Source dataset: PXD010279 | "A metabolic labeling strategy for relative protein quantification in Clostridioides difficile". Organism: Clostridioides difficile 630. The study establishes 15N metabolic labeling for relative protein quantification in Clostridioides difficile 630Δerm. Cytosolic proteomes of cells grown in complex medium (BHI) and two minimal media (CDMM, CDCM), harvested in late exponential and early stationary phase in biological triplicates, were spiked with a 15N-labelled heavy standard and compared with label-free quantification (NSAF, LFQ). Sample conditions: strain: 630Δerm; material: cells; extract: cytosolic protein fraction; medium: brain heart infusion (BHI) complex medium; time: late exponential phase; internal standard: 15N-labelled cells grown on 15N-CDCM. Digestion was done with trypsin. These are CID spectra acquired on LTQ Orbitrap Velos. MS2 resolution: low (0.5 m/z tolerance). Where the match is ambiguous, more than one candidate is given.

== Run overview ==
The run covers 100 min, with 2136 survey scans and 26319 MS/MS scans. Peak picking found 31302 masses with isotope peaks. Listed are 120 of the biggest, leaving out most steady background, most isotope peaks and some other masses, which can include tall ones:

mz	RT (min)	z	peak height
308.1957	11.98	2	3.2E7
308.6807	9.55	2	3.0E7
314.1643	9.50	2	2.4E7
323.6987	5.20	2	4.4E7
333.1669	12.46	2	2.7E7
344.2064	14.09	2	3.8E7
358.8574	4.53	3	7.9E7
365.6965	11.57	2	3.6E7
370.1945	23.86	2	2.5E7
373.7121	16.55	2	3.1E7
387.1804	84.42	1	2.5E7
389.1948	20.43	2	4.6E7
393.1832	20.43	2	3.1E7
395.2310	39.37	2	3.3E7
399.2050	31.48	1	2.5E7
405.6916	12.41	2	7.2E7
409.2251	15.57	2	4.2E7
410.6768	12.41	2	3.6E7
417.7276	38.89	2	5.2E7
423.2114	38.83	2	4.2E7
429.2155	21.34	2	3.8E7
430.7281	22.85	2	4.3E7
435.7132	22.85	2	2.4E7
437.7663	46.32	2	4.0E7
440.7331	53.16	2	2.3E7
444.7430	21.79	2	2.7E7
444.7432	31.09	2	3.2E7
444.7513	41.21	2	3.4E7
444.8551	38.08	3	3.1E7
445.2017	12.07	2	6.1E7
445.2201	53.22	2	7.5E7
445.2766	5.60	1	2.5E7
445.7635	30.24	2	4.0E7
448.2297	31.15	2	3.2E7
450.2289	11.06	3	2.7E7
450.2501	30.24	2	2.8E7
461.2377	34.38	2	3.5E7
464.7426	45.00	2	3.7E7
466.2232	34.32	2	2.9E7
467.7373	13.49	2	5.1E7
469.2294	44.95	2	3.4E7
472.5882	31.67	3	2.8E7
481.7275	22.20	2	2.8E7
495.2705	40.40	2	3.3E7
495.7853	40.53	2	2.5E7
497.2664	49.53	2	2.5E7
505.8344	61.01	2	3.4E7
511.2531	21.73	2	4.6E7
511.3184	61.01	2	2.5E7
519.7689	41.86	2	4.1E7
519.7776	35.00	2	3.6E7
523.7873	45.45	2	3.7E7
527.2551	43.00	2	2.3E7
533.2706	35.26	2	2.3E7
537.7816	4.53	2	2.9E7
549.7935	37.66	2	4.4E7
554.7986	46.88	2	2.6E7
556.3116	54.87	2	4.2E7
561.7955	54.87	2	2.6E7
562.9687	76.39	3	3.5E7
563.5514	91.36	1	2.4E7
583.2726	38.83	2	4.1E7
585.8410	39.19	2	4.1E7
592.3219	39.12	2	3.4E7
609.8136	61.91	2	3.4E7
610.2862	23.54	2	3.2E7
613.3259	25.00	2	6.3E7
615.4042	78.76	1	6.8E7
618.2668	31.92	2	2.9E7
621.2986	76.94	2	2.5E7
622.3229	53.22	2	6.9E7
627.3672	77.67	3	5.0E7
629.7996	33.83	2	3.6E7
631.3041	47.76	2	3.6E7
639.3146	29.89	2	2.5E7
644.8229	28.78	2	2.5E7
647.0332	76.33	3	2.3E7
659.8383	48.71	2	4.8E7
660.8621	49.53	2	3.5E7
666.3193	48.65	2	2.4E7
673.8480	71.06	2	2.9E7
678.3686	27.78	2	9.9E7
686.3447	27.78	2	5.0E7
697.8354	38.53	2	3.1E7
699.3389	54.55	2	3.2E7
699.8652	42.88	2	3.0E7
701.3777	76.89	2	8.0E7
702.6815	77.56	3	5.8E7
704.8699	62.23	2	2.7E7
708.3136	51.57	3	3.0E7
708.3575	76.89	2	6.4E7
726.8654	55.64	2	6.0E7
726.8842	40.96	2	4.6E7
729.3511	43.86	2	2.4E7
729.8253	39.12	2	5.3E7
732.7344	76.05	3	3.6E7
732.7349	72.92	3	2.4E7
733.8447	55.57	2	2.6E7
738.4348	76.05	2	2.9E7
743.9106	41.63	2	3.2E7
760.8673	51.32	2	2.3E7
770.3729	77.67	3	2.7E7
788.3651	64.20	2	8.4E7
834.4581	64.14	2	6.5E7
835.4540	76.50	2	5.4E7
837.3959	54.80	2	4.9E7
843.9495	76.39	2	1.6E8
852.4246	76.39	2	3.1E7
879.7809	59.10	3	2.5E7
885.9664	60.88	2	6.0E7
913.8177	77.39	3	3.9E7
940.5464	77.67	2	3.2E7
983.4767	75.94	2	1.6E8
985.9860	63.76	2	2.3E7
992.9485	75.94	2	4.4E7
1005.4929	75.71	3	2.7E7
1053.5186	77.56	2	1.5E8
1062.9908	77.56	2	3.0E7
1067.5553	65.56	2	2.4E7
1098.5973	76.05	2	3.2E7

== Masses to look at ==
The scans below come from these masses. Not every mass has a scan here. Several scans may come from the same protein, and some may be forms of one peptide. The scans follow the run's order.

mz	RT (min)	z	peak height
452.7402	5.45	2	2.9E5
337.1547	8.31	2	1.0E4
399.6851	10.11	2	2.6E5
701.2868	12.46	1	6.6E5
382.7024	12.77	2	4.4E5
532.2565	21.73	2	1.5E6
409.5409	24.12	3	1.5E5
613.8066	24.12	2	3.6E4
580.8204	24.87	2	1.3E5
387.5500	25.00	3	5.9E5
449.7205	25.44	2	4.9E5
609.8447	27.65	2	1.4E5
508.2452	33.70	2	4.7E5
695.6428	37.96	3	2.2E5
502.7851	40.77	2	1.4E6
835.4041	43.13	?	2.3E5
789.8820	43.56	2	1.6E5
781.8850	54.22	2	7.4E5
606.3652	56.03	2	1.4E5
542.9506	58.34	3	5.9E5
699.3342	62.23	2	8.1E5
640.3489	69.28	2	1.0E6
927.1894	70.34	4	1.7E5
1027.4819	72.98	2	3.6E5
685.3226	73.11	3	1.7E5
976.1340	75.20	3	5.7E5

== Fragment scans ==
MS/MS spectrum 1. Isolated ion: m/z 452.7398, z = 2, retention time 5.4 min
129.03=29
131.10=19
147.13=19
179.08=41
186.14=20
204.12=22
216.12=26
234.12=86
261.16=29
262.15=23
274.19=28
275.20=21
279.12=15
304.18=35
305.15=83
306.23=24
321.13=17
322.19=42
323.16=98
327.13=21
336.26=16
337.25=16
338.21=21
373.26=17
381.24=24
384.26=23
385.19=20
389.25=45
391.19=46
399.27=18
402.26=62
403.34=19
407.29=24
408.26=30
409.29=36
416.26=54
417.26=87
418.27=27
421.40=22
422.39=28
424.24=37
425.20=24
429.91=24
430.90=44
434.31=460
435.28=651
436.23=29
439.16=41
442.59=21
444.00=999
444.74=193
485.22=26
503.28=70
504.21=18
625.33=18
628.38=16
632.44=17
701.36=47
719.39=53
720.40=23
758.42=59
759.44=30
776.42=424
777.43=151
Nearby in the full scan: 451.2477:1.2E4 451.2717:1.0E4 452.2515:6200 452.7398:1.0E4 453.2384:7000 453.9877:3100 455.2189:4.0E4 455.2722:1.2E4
Interpreted peaks:
m/z 147.13: y1
m/z 204.12: y2
m/z 305.15: y3
m/z 444.00: parent-H2O^2
m/z 719.39: y7
m/z 720.40: y7 isotope
m/z 776.42: y8
m/z 777.43: y8 isotope
Ranked matches:
1. KGSETPTGK 99%

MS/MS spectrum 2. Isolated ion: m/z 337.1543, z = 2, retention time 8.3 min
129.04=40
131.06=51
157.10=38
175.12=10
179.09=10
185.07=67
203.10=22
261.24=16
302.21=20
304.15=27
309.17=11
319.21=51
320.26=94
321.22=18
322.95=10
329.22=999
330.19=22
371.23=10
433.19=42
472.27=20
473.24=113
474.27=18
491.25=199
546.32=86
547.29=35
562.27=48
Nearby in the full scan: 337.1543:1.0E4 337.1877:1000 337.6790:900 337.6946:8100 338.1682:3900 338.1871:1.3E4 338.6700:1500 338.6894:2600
Interpreted peaks: nothing assigned
Ranked matches: unassigned

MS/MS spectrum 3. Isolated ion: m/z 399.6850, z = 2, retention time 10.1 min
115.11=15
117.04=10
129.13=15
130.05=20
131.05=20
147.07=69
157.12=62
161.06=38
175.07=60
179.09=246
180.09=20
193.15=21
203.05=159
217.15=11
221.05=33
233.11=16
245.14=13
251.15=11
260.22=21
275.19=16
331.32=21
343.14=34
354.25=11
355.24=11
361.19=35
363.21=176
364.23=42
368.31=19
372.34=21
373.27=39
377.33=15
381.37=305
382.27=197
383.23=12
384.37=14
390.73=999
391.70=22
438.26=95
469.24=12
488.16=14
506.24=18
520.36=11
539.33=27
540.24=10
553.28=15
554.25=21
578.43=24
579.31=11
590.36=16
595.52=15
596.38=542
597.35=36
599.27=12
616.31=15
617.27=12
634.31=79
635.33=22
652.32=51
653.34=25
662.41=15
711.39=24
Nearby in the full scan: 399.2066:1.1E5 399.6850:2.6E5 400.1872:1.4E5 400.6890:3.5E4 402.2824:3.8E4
Interpreted peaks:
m/z 147.07: y1
m/z 175.07: a2
m/z 203.05: b2
m/z 260.22: b3
m/z 343.14: b4-H2O
m/z 361.19: b4
m/z 390.73: parent-H2O^2
m/z 438.26: y3
m/z 539.33: y4
m/z 540.24: y4 isotope
m/z 578.43: y5-H2O
m/z 596.38: y5
m/z 597.35: y5 isotope
m/z 634.31: b6-H2O
m/z 652.32: b6
m/z 653.34: b6 isotope
m/z 711.39: y6
Ranked matches:
1. SDGTYQK 99%

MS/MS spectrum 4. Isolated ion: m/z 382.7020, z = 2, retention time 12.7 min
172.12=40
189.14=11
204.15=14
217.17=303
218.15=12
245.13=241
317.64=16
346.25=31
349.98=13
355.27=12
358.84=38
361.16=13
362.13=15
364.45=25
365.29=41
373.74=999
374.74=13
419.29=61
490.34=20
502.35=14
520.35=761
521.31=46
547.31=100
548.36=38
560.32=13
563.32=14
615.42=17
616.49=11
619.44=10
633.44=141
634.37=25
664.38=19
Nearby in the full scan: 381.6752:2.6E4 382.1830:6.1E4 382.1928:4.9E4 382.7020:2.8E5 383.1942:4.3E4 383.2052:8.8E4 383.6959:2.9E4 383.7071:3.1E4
Interpreted peaks:
m/z 217.17: a2
m/z 245.13: b2
m/z 346.25: b3
m/z 373.74: parent-H2O^2
m/z 419.29: y4
m/z 490.34: b5
m/z 520.35: y5
m/z 521.31: y5 isotope
m/z 633.44: y6
m/z 634.37: y6 isotope
Ranked matches:
1. MLTGSQK 99%

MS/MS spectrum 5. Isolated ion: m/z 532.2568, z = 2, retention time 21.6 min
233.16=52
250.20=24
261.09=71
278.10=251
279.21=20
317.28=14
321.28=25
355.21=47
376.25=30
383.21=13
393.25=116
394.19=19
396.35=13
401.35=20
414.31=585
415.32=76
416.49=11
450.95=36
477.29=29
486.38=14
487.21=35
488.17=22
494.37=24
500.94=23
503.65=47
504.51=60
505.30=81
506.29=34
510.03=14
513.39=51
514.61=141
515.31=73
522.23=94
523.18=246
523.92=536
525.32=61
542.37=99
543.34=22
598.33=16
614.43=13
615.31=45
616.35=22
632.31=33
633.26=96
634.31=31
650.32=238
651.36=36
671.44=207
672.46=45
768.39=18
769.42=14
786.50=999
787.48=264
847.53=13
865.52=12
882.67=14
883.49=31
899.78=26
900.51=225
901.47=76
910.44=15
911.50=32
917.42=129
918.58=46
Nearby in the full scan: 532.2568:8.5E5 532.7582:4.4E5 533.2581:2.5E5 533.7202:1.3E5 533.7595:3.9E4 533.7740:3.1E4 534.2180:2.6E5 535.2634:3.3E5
Interpreted peaks:
m/z 250.20: a2
m/z 261.09: b2-NH3
m/z 278.10: b2
m/z 317.28: y3
m/z 376.25: b3-NH3
m/z 393.25: b3
m/z 394.19: b3 isotope
m/z 414.31: y4
m/z 415.32: y4 isotope
m/z 505.30: b4-NH3
m/z 506.29: b4-NH3 isotope
m/z 522.23: b4
m/z 523.18: parent-H2O^2
m/z 525.32: y5-NH3
m/z 542.37: y5
m/z 543.34: y5 isotope
m/z 632.31: b5-H2O
m/z 633.26: b5-NH3
m/z 634.31: b5-NH3 isotope
m/z 650.32: b5
m/z 651.36: b5 isotope
m/z 671.44: y6
m/z 672.46: y6 isotope
m/z 786.50: y7
m/z 787.48: y7 isotope
m/z 883.49: y8-NH3
m/z 900.51: y8
m/z 901.47: y8 isotope
m/z 917.42: b8
m/z 918.58: b8 isotope
Ranked matches:
1. YNDEQPGIK 99%

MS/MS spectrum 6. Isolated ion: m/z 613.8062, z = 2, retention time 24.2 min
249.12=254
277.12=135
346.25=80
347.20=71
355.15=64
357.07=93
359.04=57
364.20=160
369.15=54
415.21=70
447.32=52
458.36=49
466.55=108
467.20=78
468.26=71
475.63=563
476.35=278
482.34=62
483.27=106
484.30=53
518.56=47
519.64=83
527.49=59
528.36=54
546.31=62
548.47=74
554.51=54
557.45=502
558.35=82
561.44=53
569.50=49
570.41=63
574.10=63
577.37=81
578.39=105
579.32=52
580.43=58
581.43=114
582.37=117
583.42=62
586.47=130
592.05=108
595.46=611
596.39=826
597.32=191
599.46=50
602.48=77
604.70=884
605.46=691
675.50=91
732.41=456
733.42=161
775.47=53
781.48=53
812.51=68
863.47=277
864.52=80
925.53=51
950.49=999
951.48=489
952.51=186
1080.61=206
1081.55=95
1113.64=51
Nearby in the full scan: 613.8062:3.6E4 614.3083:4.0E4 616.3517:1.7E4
Interpreted peaks:
m/z 249.12: a2
m/z 277.12: b2
m/z 346.25: b3-H2O
m/z 364.20: b3
m/z 458.36: y4-NH3
m/z 475.63: y9^2
m/z 557.45: y10^2
m/z 604.70: parent-H2O^2
m/z 675.50: y6
m/z 732.41: y7
m/z 733.42: y7 isotope
m/z 863.47: y8
m/z 864.52: y8 isotope
m/z 950.49: y9
m/z 1080.61: b10
m/z 1081.55: b10 isotope
m/z 1113.64: y10
Ranked matches:
1. IYSMGAEKAEK 99%

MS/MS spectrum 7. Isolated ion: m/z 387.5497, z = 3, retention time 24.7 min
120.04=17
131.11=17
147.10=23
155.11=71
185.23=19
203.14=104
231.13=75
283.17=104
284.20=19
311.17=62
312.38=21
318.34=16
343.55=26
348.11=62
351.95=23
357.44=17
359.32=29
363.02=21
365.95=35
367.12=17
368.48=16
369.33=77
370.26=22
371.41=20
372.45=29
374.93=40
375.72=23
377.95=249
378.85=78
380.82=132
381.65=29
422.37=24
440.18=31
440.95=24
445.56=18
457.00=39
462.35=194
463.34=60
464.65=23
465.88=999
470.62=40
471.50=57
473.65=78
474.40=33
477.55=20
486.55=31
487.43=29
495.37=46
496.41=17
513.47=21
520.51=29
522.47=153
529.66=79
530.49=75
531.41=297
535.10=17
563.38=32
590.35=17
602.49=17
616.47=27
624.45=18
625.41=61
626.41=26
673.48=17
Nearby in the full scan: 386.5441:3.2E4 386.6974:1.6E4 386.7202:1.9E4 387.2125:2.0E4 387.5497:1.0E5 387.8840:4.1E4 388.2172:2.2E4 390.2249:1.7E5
Interpreted peaks:
m/z 147.10: y1
m/z 203.14: a2
m/z 231.13: b2
m/z 422.37: y7^2
m/z 465.88: y8^2
m/z 522.47: y9-H2O^2
m/z 531.41: y9^2
Ranked matches:
1. VMSLQEPTKK 98%

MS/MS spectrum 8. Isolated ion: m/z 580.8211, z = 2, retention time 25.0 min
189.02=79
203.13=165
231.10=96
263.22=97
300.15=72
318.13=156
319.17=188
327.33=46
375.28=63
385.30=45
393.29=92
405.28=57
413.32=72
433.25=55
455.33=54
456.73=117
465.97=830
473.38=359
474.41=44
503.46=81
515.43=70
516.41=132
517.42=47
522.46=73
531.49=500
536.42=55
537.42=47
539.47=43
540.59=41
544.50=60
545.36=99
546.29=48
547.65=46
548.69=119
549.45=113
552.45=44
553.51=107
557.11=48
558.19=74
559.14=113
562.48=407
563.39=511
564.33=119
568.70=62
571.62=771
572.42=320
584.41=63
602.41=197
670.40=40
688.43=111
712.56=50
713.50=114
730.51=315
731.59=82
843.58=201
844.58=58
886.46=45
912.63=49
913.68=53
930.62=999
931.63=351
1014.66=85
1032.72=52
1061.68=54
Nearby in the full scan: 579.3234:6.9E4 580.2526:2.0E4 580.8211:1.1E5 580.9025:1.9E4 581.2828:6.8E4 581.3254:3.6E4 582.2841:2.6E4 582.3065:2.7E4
The same neutral mass as scan 7, at another charge and at about the same time. Recurring here: that scan's b2, y8^2 and y9^2.
Interpreted peaks:
m/z 203.13: a2
m/z 231.10: b2
m/z 300.15: b3-H2O
m/z 318.13: b3
m/z 413.32: b4-H2O
m/z 455.33: y4-H2O
m/z 465.97: y8^2
m/z 473.38: y4
m/z 474.41: y4 isotope
m/z 531.49: y9^2
m/z 571.62: parent-H2O^2
m/z 584.41: y5-H2O
m/z 602.41: y5
m/z 670.40: b6-H2O
m/z 688.43: b6
m/z 712.56: y6-H2O
m/z 713.50: y6-NH3
m/z 730.51: y6
m/z 731.59: y6 isotope
m/z 843.58: y7
m/z 844.58: y7 isotope
m/z 886.46: b8
m/z 912.63: y8-H2O
m/z 930.62: y8
m/z 931.63: y8 isotope
m/z 1014.66: b9
m/z 1061.68: y9
Ranked matches:
1. VMSLQEPTKK 99%

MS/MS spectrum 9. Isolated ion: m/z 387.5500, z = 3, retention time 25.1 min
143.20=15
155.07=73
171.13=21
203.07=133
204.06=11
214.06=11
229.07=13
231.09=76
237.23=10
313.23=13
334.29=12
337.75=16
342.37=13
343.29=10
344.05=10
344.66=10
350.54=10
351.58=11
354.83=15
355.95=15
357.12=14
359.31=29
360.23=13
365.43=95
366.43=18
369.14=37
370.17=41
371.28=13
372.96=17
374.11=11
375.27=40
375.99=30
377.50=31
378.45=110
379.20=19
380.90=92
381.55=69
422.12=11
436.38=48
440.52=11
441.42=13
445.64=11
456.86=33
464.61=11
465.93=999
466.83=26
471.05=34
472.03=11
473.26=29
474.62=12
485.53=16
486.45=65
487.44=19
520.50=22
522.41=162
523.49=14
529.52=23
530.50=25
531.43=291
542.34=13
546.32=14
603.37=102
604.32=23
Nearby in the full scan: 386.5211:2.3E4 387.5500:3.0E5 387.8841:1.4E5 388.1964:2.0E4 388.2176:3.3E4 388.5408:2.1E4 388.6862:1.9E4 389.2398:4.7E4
The same neutral mass as scan 8, in a different charge state and at about the same time. The peaks in common include scan 8's b2, y4, y8^2 and y9^2.
Interpreted peaks:
m/z 203.07: a2
m/z 231.09: b2
m/z 365.43: y6^2
m/z 465.93: y8^2
m/z 473.26: y4
m/z 522.41: y9-H2O^2
m/z 531.43: y9^2
Ranked matches:
1. VMSLQEPTKK 99%

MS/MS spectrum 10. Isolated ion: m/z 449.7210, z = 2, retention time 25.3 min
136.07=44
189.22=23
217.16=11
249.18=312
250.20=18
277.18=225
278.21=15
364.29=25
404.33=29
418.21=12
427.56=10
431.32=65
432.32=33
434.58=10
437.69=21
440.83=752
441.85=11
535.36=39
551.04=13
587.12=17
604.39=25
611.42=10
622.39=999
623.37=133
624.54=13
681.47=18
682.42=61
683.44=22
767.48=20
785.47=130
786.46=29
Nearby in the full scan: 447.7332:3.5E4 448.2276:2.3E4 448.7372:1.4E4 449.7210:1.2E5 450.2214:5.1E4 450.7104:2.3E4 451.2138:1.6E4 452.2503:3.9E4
Against scan 6, this peptide measures about 328.17 Da lighter. The peaks in common include scan 6's b2 and b3. Moved by the same mass: that scan's y7 to 404.33 (y4 here), y8 to 535.36 (y5 here), y9 to 622.39 (y6 here), y10 to 785.47 (y7 here).
Interpreted peaks:
m/z 136.07: immonium Y
m/z 249.18: a2
m/z 277.18: b2
m/z 364.29: b3
m/z 404.33: y4
m/z 440.83: parent-H2O^2
m/z 535.36: y5
m/z 604.39: y6-H2O
m/z 622.39: y6
m/z 767.48: y7-H2O
m/z 785.47: y7
m/z 786.46: y7 isotope
Ranked matches:
1. IYSMGAEK 99%

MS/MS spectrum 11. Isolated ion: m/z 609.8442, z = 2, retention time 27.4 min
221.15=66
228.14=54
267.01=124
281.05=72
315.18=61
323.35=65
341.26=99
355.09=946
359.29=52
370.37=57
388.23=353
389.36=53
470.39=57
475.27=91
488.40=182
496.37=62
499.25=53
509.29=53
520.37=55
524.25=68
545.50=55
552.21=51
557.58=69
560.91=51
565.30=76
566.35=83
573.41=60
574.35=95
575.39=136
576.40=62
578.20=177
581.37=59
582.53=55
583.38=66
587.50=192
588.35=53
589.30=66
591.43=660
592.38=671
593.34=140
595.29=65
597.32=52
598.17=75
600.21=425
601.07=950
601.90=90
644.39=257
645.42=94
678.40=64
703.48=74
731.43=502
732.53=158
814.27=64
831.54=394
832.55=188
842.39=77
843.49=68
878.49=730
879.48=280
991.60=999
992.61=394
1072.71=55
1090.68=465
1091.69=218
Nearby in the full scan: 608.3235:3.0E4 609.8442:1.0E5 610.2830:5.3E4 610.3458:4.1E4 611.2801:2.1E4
Interpreted peaks:
m/z 228.14: b2
m/z 323.35: b3-H2O
m/z 341.26: b3
m/z 388.23: y4
m/z 389.36: y4 isotope
m/z 470.39: b4-H2O
m/z 488.40: b4
m/z 496.37: y10^2
m/z 575.39: b5
m/z 576.40: b5 isotope
m/z 587.50: y6
m/z 588.35: y6 isotope
m/z 601.07: parent-H2O^2
m/z 644.39: y7
m/z 645.42: y7 isotope
m/z 703.48: b7
m/z 731.43: y8
m/z 732.53: y8 isotope
m/z 831.54: b8
m/z 832.55: b8 isotope
m/z 878.49: y9
m/z 879.48: y9 isotope
m/z 991.60: y10
m/z 992.61: y10 isotope
m/z 1090.68: y11
m/z 1091.69: y11 isotope
Ranked matches:
1. KVIFSGAQPSGK 99%

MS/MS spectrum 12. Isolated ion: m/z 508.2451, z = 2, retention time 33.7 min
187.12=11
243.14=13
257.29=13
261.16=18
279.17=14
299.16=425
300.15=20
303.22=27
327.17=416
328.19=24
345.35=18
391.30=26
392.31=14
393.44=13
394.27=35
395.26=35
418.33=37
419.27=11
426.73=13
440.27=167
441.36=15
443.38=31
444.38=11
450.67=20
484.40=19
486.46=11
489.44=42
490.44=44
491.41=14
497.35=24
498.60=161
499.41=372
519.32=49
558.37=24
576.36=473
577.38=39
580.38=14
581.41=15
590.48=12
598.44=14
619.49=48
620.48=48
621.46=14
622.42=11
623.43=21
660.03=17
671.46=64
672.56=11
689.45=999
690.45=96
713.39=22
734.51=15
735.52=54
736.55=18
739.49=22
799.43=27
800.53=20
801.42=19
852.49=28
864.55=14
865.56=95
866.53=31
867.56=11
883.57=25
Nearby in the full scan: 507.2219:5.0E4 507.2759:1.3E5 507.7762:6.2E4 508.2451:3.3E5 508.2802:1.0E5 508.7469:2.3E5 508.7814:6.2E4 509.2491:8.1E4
Interpreted peaks:
m/z 299.16: a2
m/z 303.22: y3
m/z 327.17: b2
m/z 418.33: y4
m/z 419.27: y4 isotope
m/z 440.27: b3
m/z 441.36: b3 isotope
m/z 497.35: b4
m/z 499.41: parent-H2O^2
m/z 519.32: y5
m/z 558.37: y6-H2O
m/z 576.36: y6
m/z 577.38: y6 isotope
m/z 671.46: y7-H2O
m/z 672.56: y7-H2O isotope
m/z 689.45: y7
m/z 690.45: y7 isotope
m/z 713.39: b6
m/z 852.49: y8
Ranked matches:
1. YYLGTDGAR 99%

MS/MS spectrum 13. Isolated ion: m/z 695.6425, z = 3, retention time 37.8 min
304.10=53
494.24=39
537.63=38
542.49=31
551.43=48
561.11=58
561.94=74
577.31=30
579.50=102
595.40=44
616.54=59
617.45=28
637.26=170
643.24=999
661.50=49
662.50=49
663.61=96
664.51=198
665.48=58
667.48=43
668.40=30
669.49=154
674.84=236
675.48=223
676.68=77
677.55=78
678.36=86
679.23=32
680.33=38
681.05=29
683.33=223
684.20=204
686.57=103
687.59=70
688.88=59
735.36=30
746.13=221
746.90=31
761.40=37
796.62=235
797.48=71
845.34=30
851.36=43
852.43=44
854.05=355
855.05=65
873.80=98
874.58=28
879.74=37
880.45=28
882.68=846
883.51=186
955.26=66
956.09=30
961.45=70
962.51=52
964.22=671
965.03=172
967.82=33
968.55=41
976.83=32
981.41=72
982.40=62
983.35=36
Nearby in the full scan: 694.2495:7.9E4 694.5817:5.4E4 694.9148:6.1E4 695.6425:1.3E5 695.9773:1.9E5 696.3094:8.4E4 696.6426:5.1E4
Interpreted peaks:
m/z 304.10: b3-H2O
m/z 494.24: b5
m/z 579.50: y11^2
m/z 643.24: y18^3
m/z 664.51: y13^2
m/z 735.36: y7
m/z 746.13: y14^2
m/z 796.62: y15^2
m/z 854.05: y16^2
m/z 882.68: y17^2
m/z 964.22: y18^2
Ranked matches:
1. GTYGDTYGIHGNNN(deam)ESSIGK 70%
2. GTYGDTYGIHGN(deam)NNESSIGK 10%
3. GTYGDTYGIHGNN(deam)NESSIGK 5%
Too few site-determining ions to place the modification firmly.

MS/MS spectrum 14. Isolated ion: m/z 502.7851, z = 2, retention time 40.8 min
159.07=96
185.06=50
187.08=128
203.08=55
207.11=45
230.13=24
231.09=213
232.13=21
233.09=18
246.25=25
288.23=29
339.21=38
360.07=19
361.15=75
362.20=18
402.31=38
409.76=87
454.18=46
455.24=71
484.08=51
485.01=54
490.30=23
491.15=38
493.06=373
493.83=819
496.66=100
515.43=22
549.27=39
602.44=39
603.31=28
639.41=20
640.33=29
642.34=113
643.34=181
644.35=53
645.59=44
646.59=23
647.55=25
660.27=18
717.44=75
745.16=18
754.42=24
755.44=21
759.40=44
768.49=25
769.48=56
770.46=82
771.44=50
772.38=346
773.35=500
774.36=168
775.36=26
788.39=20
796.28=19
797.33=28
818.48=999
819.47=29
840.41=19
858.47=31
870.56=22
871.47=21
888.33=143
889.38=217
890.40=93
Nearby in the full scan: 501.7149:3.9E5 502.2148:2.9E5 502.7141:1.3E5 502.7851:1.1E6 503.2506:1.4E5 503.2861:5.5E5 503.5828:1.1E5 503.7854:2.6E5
Interpreted peaks:
m/z 159.07: a2
m/z 187.08: b2
m/z 246.25: y2
m/z 288.23: b3
m/z 402.31: y4
m/z 409.76: y8^2
m/z 490.30: b5
m/z 493.83: parent-H2O^2
m/z 515.43: y5
m/z 602.44: y6
m/z 642.34: b7-H2O
m/z 660.27: b7
m/z 717.44: y7
m/z 759.40: b8
m/z 818.48: y8
m/z 819.47: y8 isotope
m/z 840.41: b9-H2O
m/z 858.47: b9
Ranked matches:
1. SVTDSLGVVK 99%

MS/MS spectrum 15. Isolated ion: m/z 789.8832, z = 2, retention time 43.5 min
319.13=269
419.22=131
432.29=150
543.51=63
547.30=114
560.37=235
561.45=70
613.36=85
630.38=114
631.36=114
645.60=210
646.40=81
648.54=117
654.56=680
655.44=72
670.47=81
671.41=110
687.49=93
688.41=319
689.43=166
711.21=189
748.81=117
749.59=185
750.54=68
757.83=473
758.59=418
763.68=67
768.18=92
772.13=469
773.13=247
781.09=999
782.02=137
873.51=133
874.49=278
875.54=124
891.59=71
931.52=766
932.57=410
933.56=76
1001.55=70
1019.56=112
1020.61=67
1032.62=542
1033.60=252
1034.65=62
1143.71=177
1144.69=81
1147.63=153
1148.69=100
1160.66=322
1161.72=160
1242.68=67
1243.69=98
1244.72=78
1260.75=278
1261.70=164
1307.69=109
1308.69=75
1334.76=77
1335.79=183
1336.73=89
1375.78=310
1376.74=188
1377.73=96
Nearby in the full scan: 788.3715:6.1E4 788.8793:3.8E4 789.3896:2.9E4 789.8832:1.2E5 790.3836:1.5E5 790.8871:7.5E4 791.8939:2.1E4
Interpreted peaks:
m/z 319.13: y3
m/z 419.22: b4
m/z 432.29: y4
m/z 547.30: b5
m/z 560.37: y5
m/z 561.45: y5 isotope
m/z 630.38: b6-H2O
m/z 631.36: b6-NH3
m/z 654.56: y11^2
m/z 670.47: y6-H2O
m/z 671.41: y6-NH3
m/z 688.41: y6
m/z 689.43: y6 isotope
m/z 781.09: parent-H2O^2
m/z 873.51: b8-H2O
m/z 874.49: y7
m/z 875.54: y7 isotope
m/z 891.59: b8
m/z 931.52: y8
m/z 932.57: y8 isotope
m/z 1001.55: b9-H2O
m/z 1019.56: b9
m/z 1020.61: b9 isotope
m/z 1032.62: y9
m/z 1033.60: y9 isotope
m/z 1147.63: b10
m/z 1148.69: b10 isotope
m/z 1160.66: y10
m/z 1161.72: y10 isotope
m/z 1242.68: b11-H2O
m/z 1243.69: b11-NH3
m/z 1244.72: b11-NH3 isotope
m/z 1260.75: b11
m/z 1261.70: b11 isotope
m/z 1307.69: y11
m/z 1308.69: y11 isotope
m/z 1375.78: b12
m/z 1376.74: b12 isotope
Ranked matches:
1. TGIM(ox)QTGWQQIDGK 99%

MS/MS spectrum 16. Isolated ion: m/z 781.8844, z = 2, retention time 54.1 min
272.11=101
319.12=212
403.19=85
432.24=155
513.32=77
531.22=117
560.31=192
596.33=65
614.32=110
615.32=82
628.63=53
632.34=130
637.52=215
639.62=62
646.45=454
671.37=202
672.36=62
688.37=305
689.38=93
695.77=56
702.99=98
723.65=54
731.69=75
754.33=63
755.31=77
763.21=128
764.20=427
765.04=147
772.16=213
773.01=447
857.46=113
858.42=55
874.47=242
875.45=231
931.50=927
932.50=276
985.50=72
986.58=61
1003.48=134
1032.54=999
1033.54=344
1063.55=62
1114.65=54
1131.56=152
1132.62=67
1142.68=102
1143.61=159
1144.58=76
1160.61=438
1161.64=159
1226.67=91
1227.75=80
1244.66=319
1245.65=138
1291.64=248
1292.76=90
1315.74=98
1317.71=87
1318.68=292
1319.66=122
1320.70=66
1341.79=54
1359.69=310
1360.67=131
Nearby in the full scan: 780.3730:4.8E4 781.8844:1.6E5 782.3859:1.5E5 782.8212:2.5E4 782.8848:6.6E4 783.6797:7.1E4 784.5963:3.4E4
Relative to scan 15, this peptide measures about 16.00 Da lighter. The peaks in common include scan 15's y3, y4, y5, y6, y7, y8, y9 and y10. Shifted by that mass: that scan's b4 to 403.19, b5 to 531.22, b8 to 875.45, b9 to 1003.48, b10 to 1131.56.
Interpreted peaks:
m/z 272.11: b3
m/z 319.12: y3
m/z 403.19: b4
m/z 432.24: y4
m/z 513.32: b5-H2O
m/z 531.22: b5
m/z 560.31: y5
m/z 614.32: b6-H2O
m/z 632.34: b6
m/z 637.52: y11-H2O^2
m/z 646.45: y11^2
m/z 671.37: b7-H2O or y6-NH3
m/z 688.37: y6
m/z 689.38: b7
m/z 702.99: y12^2
m/z 731.69: y13^2
m/z 773.01: parent-H2O^2
m/z 857.46: b8-H2O or y7-NH3
m/z 874.47: y7
m/z 875.45: b8
m/z 931.50: y8
m/z 932.50: y8 isotope
m/z 985.50: b9-H2O
m/z 1003.48: b9
m/z 1032.54: y9
m/z 1033.54: y9 isotope
m/z 1114.65: b10-NH3
m/z 1131.56: b10
m/z 1132.62: b10 isotope
m/z 1142.68: y10-H2O
m/z 1143.61: y10-NH3
m/z 1144.58: y10-NH3 isotope
m/z 1160.61: y10
m/z 1161.64: y10 isotope
m/z 1226.67: b11-H2O
m/z 1227.75: b11-H2O isotope
m/z 1244.66: b11
m/z 1245.65: b11 isotope
m/z 1291.64: y11
m/z 1292.76: y11 isotope
m/z 1341.79: b12-H2O
m/z 1359.69: b12
m/z 1360.67: b12 isotope
Ranked matches:
1. TGIMQTGWQQIDGK 99%

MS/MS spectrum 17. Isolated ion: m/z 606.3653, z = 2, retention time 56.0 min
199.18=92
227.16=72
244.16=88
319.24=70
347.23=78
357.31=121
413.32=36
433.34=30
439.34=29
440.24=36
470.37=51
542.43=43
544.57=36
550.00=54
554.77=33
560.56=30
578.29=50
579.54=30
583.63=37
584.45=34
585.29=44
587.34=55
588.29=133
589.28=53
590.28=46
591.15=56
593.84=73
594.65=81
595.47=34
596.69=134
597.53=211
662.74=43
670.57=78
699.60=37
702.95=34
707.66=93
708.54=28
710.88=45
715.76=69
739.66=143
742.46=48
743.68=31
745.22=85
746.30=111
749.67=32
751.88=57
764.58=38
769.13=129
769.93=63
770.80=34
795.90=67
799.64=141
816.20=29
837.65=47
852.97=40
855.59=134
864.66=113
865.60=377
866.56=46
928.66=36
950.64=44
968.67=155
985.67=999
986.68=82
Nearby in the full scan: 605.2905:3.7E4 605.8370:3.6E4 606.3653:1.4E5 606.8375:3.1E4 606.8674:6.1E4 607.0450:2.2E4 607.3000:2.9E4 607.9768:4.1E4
Interpreted peaks:
m/z 199.18: a2
m/z 244.16: y2
m/z 357.31: y3
m/z 413.32: b4
m/z 470.37: y4
m/z 542.43: b5
m/z 597.53: parent-H2O^2
m/z 670.57: y6
m/z 742.46: b7
m/z 799.64: y7
m/z 837.65: b8-H2O
m/z 855.59: b8
m/z 928.66: y8
m/z 950.64: b9-H2O
m/z 968.67: b9
m/z 985.67: y9
m/z 986.68: y9 isotope
Ranked matches:
1. LIGEESIILPK 99%

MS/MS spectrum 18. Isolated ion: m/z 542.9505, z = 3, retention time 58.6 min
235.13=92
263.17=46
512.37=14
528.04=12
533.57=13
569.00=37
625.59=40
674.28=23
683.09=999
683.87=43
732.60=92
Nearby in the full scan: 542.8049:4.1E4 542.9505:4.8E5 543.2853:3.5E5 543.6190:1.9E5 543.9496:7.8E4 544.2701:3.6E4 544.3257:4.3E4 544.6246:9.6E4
Interpreted peaks:
m/z 235.13: a2
m/z 263.17: b2
m/z 569.00: y9^2
m/z 625.59: y10^2
m/z 683.09: y11^2
m/z 732.60: y12^2
Ranked matches:
1. YVDLLNNKDYLEK 90%

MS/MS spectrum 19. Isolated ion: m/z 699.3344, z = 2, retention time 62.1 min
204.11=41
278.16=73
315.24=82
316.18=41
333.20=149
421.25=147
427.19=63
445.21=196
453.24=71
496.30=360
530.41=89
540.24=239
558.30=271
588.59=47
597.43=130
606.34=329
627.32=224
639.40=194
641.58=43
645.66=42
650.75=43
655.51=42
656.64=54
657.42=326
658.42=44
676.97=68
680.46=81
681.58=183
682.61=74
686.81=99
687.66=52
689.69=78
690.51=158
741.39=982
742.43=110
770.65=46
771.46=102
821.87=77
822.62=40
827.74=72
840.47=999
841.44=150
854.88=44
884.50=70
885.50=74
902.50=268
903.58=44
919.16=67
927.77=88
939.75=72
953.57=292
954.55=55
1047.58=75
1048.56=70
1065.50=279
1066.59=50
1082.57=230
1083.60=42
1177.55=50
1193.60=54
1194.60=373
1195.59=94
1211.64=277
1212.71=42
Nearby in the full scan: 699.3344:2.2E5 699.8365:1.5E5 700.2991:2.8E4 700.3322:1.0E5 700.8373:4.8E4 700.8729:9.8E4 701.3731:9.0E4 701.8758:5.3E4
Interpreted peaks:
m/z 204.11: y2
m/z 315.24: y3-H2O
m/z 333.20: y3
m/z 427.19: b4-H2O
m/z 445.21: b4
m/z 496.30: y4
m/z 530.41: a5
m/z 540.24: b5-H2O
m/z 558.30: b5
m/z 597.43: y10-H2O^2
m/z 606.34: y10^2
m/z 627.32: y5
m/z 639.40: b6-H2O
m/z 657.42: b6
m/z 658.42: b6 isotope
m/z 690.51: parent-H2O^2
m/z 741.39: y6
m/z 742.43: y6 isotope
m/z 771.46: b7
m/z 840.47: y7
m/z 841.44: y7 isotope
m/z 884.50: b8-H2O
m/z 885.50: b8-NH3
m/z 902.50: b8
m/z 903.58: b8 isotope
m/z 953.57: y8
m/z 954.55: y8 isotope
m/z 1047.58: b9-H2O
m/z 1065.50: b9
m/z 1066.59: b9 isotope
m/z 1082.57: y9
m/z 1083.60: y9 isotope
m/z 1177.55: b10-NH3
m/z 1193.60: y10-H2O
m/z 1194.60: b10
m/z 1195.59: b10 isotope
m/z 1211.64: y10
m/z 1212.71: y10 isotope
Ranked matches:
1. SVEEIVNMYEGK 99%

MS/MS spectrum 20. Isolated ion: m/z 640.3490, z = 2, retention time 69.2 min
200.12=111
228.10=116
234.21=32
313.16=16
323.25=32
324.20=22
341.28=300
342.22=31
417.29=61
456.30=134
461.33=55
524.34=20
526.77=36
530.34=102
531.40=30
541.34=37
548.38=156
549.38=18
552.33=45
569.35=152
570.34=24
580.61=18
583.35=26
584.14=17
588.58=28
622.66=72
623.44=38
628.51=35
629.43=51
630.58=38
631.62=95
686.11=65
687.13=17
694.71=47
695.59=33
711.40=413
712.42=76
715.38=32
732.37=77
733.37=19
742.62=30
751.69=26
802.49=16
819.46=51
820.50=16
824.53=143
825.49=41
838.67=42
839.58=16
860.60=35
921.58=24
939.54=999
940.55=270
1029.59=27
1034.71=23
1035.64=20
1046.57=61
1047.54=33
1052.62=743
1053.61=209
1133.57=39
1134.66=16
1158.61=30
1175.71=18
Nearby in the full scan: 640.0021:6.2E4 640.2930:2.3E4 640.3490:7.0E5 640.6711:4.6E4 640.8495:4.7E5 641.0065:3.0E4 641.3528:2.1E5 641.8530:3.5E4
Interpreted peaks:
m/z 200.12: a2
m/z 228.10: b2
m/z 234.21: y2
m/z 323.25: b3-H2O
m/z 341.28: b3
m/z 456.30: b4
m/z 461.33: y4
m/z 530.34: y5-H2O
m/z 541.34: a5
m/z 548.38: y5
m/z 549.38: y5 isotope
m/z 552.33: b5-NH3
m/z 569.35: b5
m/z 570.34: b5 isotope
m/z 583.35: y10^2
m/z 631.62: parent-H2O^2
m/z 711.40: y6
m/z 712.42: y6 isotope
m/z 715.38: b6-NH3
m/z 732.37: b6
m/z 733.37: b6 isotope
m/z 802.49: b7-NH3
m/z 819.46: b7
m/z 820.50: b7 isotope
m/z 824.53: y7
m/z 825.49: y7 isotope
m/z 921.58: y8-H2O
m/z 939.54: y8
m/z 940.55: y8 isotope
m/z 1029.59: b9-NH3
m/z 1046.57: b9
m/z 1047.54: b9 isotope
m/z 1052.62: y9
m/z 1053.61: y9 isotope
m/z 1133.57: b10
m/z 1134.66: b10 isotope
Ranked matches:
1. NLIDIYSNLSK 99%

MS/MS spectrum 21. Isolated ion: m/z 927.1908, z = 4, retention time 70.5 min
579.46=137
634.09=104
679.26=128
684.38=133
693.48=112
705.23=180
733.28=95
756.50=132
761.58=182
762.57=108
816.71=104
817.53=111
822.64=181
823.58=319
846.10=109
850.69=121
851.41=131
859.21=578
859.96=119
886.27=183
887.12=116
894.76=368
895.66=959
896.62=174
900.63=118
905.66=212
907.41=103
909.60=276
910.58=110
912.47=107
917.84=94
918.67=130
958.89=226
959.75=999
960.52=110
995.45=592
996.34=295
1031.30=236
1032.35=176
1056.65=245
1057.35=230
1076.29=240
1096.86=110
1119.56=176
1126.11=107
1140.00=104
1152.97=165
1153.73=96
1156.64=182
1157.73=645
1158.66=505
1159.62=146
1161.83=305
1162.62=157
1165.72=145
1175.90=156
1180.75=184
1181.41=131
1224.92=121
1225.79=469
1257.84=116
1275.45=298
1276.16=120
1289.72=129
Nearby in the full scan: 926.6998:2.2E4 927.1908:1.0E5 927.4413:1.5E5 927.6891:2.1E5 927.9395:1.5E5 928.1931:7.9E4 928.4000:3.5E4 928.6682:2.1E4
Interpreted peaks: nothing assigned
Ranked matches: none found

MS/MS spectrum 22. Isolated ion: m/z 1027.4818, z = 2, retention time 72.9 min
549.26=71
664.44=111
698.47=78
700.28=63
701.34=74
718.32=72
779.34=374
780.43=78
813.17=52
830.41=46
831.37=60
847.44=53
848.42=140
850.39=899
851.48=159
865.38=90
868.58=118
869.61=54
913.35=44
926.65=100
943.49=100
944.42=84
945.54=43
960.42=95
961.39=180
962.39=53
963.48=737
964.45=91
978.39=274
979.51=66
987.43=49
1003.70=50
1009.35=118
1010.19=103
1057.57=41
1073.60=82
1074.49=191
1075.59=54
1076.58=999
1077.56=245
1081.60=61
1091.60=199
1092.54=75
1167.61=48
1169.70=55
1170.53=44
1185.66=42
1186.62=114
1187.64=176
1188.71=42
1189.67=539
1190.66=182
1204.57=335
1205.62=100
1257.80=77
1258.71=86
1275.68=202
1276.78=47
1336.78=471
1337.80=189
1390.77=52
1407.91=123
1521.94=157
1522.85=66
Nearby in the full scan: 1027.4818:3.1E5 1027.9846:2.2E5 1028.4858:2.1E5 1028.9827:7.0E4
Interpreted peaks:
m/z 549.26: y5
m/z 664.44: y6
m/z 700.28: b7-H2O
m/z 701.34: b7-NH3
m/z 718.32: b7
m/z 779.34: y7
m/z 780.43: y7 isotope
m/z 847.44: b8-H2O
m/z 848.42: b8-NH3
m/z 850.39: y8
m/z 851.48: y8 isotope
m/z 865.38: b8
m/z 926.65: y17^2
m/z 960.42: b9-H2O
m/z 961.39: b9-NH3
m/z 962.39: b9-NH3 isotope
m/z 963.48: y9
m/z 964.45: y9 isotope
m/z 978.39: b9
m/z 979.51: b9 isotope
m/z 1073.60: b10-H2O
m/z 1074.49: b10-NH3
m/z 1075.59: b10-NH3 isotope
m/z 1076.58: y10
m/z 1077.56: y10 isotope
m/z 1091.60: b10
m/z 1092.54: b10 isotope
m/z 1186.62: b11-H2O
m/z 1187.64: b11-NH3
m/z 1188.71: b11-NH3 isotope
m/z 1189.67: y11
m/z 1190.66: y11 isotope
m/z 1204.57: b11
m/z 1205.62: b11 isotope
m/z 1257.80: b12-H2O
m/z 1258.71: b12-NH3
m/z 1275.68: b12
m/z 1276.78: b12 isotope
m/z 1336.78: y12
m/z 1337.80: y12 isotope
m/z 1407.91: y13
m/z 1521.94: y14
m/z 1522.85: y14 isotope
Ranked matches:
1. SDSNENAFILLADDSDSIK 99%

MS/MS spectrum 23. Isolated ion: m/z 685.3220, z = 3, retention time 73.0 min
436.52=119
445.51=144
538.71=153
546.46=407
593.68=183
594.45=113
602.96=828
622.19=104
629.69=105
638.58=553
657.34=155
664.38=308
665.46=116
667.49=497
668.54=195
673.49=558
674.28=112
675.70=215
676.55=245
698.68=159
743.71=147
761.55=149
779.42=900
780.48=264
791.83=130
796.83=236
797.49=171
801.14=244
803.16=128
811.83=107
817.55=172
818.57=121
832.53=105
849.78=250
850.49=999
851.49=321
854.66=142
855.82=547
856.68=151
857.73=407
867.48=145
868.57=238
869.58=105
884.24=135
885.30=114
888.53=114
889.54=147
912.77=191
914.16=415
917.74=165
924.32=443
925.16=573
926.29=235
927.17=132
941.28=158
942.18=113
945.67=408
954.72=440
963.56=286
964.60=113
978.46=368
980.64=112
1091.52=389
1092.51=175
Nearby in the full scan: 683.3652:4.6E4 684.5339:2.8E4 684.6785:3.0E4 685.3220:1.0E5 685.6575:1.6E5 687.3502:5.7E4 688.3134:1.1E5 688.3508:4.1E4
The same neutral mass as scan 22, at another charge and at about the same time. Recurring here: that scan's b9, b10, y6, y7, y8 and y9.
Interpreted peaks:
m/z 546.46: b10^2
m/z 602.96: b11^2
m/z 638.58: b12^2
m/z 664.38: y6
m/z 665.46: y6 isotope
m/z 761.55: y14^2
m/z 779.42: y7
m/z 780.48: y7 isotope
m/z 796.83: b15^2
m/z 850.49: y8
m/z 851.49: y8 isotope
m/z 854.66: b16^2
m/z 945.67: b18-H2O^2
m/z 954.72: b18^2
m/z 963.56: y9
m/z 964.60: y9 isotope
m/z 978.46: b9
m/z 1091.52: b10
m/z 1092.51: b10 isotope
Ranked matches:
1. SDSNENAFILLADDSDSIK 90%

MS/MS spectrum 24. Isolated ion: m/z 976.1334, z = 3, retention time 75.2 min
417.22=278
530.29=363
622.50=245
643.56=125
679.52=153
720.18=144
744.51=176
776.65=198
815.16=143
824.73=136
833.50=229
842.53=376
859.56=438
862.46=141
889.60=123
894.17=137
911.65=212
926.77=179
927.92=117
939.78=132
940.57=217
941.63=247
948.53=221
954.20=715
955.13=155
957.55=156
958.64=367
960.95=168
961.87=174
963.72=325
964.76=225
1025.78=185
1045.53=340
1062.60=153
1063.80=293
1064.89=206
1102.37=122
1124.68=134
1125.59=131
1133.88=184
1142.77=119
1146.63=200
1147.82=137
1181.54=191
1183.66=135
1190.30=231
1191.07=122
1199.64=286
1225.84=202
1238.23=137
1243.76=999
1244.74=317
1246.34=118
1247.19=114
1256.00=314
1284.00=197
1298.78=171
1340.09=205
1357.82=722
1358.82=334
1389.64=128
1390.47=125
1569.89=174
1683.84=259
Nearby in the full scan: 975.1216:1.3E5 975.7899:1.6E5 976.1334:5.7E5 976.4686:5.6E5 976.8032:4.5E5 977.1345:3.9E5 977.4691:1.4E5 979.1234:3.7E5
Interpreted peaks:
m/z 417.22: y4
m/z 530.29: y5
m/z 622.50: y11^2
m/z 643.56: y6
m/z 679.52: y12^2
m/z 744.51: y7
m/z 776.65: b14-H2O^2
m/z 815.16: y15^2
m/z 833.50: b15-H2O^2
m/z 842.53: b15^2
m/z 859.56: y8
m/z 940.57: b8
m/z 941.63: b17^2
m/z 1025.78: b18-H2O^2
m/z 1045.53: y9
m/z 1142.77: b20^2
m/z 1146.63: y10
m/z 1147.82: y10 isotope
m/z 1183.66: b10
m/z 1190.30: b21-H2O^2
m/z 1243.76: y11
m/z 1244.74: y11 isotope
m/z 1256.00: b22^2
m/z 1298.78: b11
m/z 1357.82: y12
m/z 1358.82: y12 isotope
m/z 1569.89: b14
m/z 1683.84: b15
Ranked matches:
1. IDGKDYTFNEDGTINPTWDTIIGANR 99%

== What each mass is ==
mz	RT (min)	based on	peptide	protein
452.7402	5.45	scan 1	KGSETPTGK	cwp22
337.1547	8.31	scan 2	no label	-
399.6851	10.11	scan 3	SDGTYQK	cwp22
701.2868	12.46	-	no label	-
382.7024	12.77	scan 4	MLTGSQK	cwp22
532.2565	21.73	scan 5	YNDEQPGIK	trpS
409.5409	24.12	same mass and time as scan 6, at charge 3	IYSMGAEKAEK	trpS
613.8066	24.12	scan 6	IYSMGAEKAEK	trpS
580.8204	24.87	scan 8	VMSLQEPTKK	trpS
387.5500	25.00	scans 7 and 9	VMSLQEPTKK	trpS
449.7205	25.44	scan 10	IYSMGAEK	trpS
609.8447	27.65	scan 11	KVIFSGAQPSGK	trpS
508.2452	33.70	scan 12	YYLGTDGAR	cwp22
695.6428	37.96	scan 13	GTYGDTYGIHGNNN(deam)ESSIGK (site uncertain)	cwp22
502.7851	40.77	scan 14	SVTDSLGVVK	trpS
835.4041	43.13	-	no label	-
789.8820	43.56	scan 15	TGIM(ox)QTGWQQIDGK	cwp22
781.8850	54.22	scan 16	TGIMQTGWQQIDGK	cwp22
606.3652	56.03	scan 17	LIGEESIILPK	metN
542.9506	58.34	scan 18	YVDLLNNKDYLEK	trpS
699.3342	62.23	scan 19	SVEEIVNMYEGK	trpS
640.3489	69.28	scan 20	NLIDIYSNLSK	trpS
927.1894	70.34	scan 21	no label	-
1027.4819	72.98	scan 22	SDSNENAFILLADDSDSIK	trpS
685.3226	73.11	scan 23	SDSNENAFILLADDSDSIK	trpS
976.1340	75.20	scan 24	IDGKDYTFNEDGTINPTWDTIIGANR	cwp22

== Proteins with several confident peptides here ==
- Scans 1, 3, 4, 12, 13, 15, 16 and 24: 7 peptides of Cell wall protein cwp22 (cwp22, Q183E7). These scans cover residues 62-70, 107-126, 190-196, 227-235, 292-305 and 315-347 of its 644 residues.
- Scans 5, 6, 7, 8, 9, 10, 11, 14, 18, 19, 20, 22 and 23: 10 peptides of Tryptophan--tRNA ligase (trpS, Q182U4). These scans cover residues 5-16, 187-196, 200-218, 224-253, 255-266 and 290-313 of its 333 residues.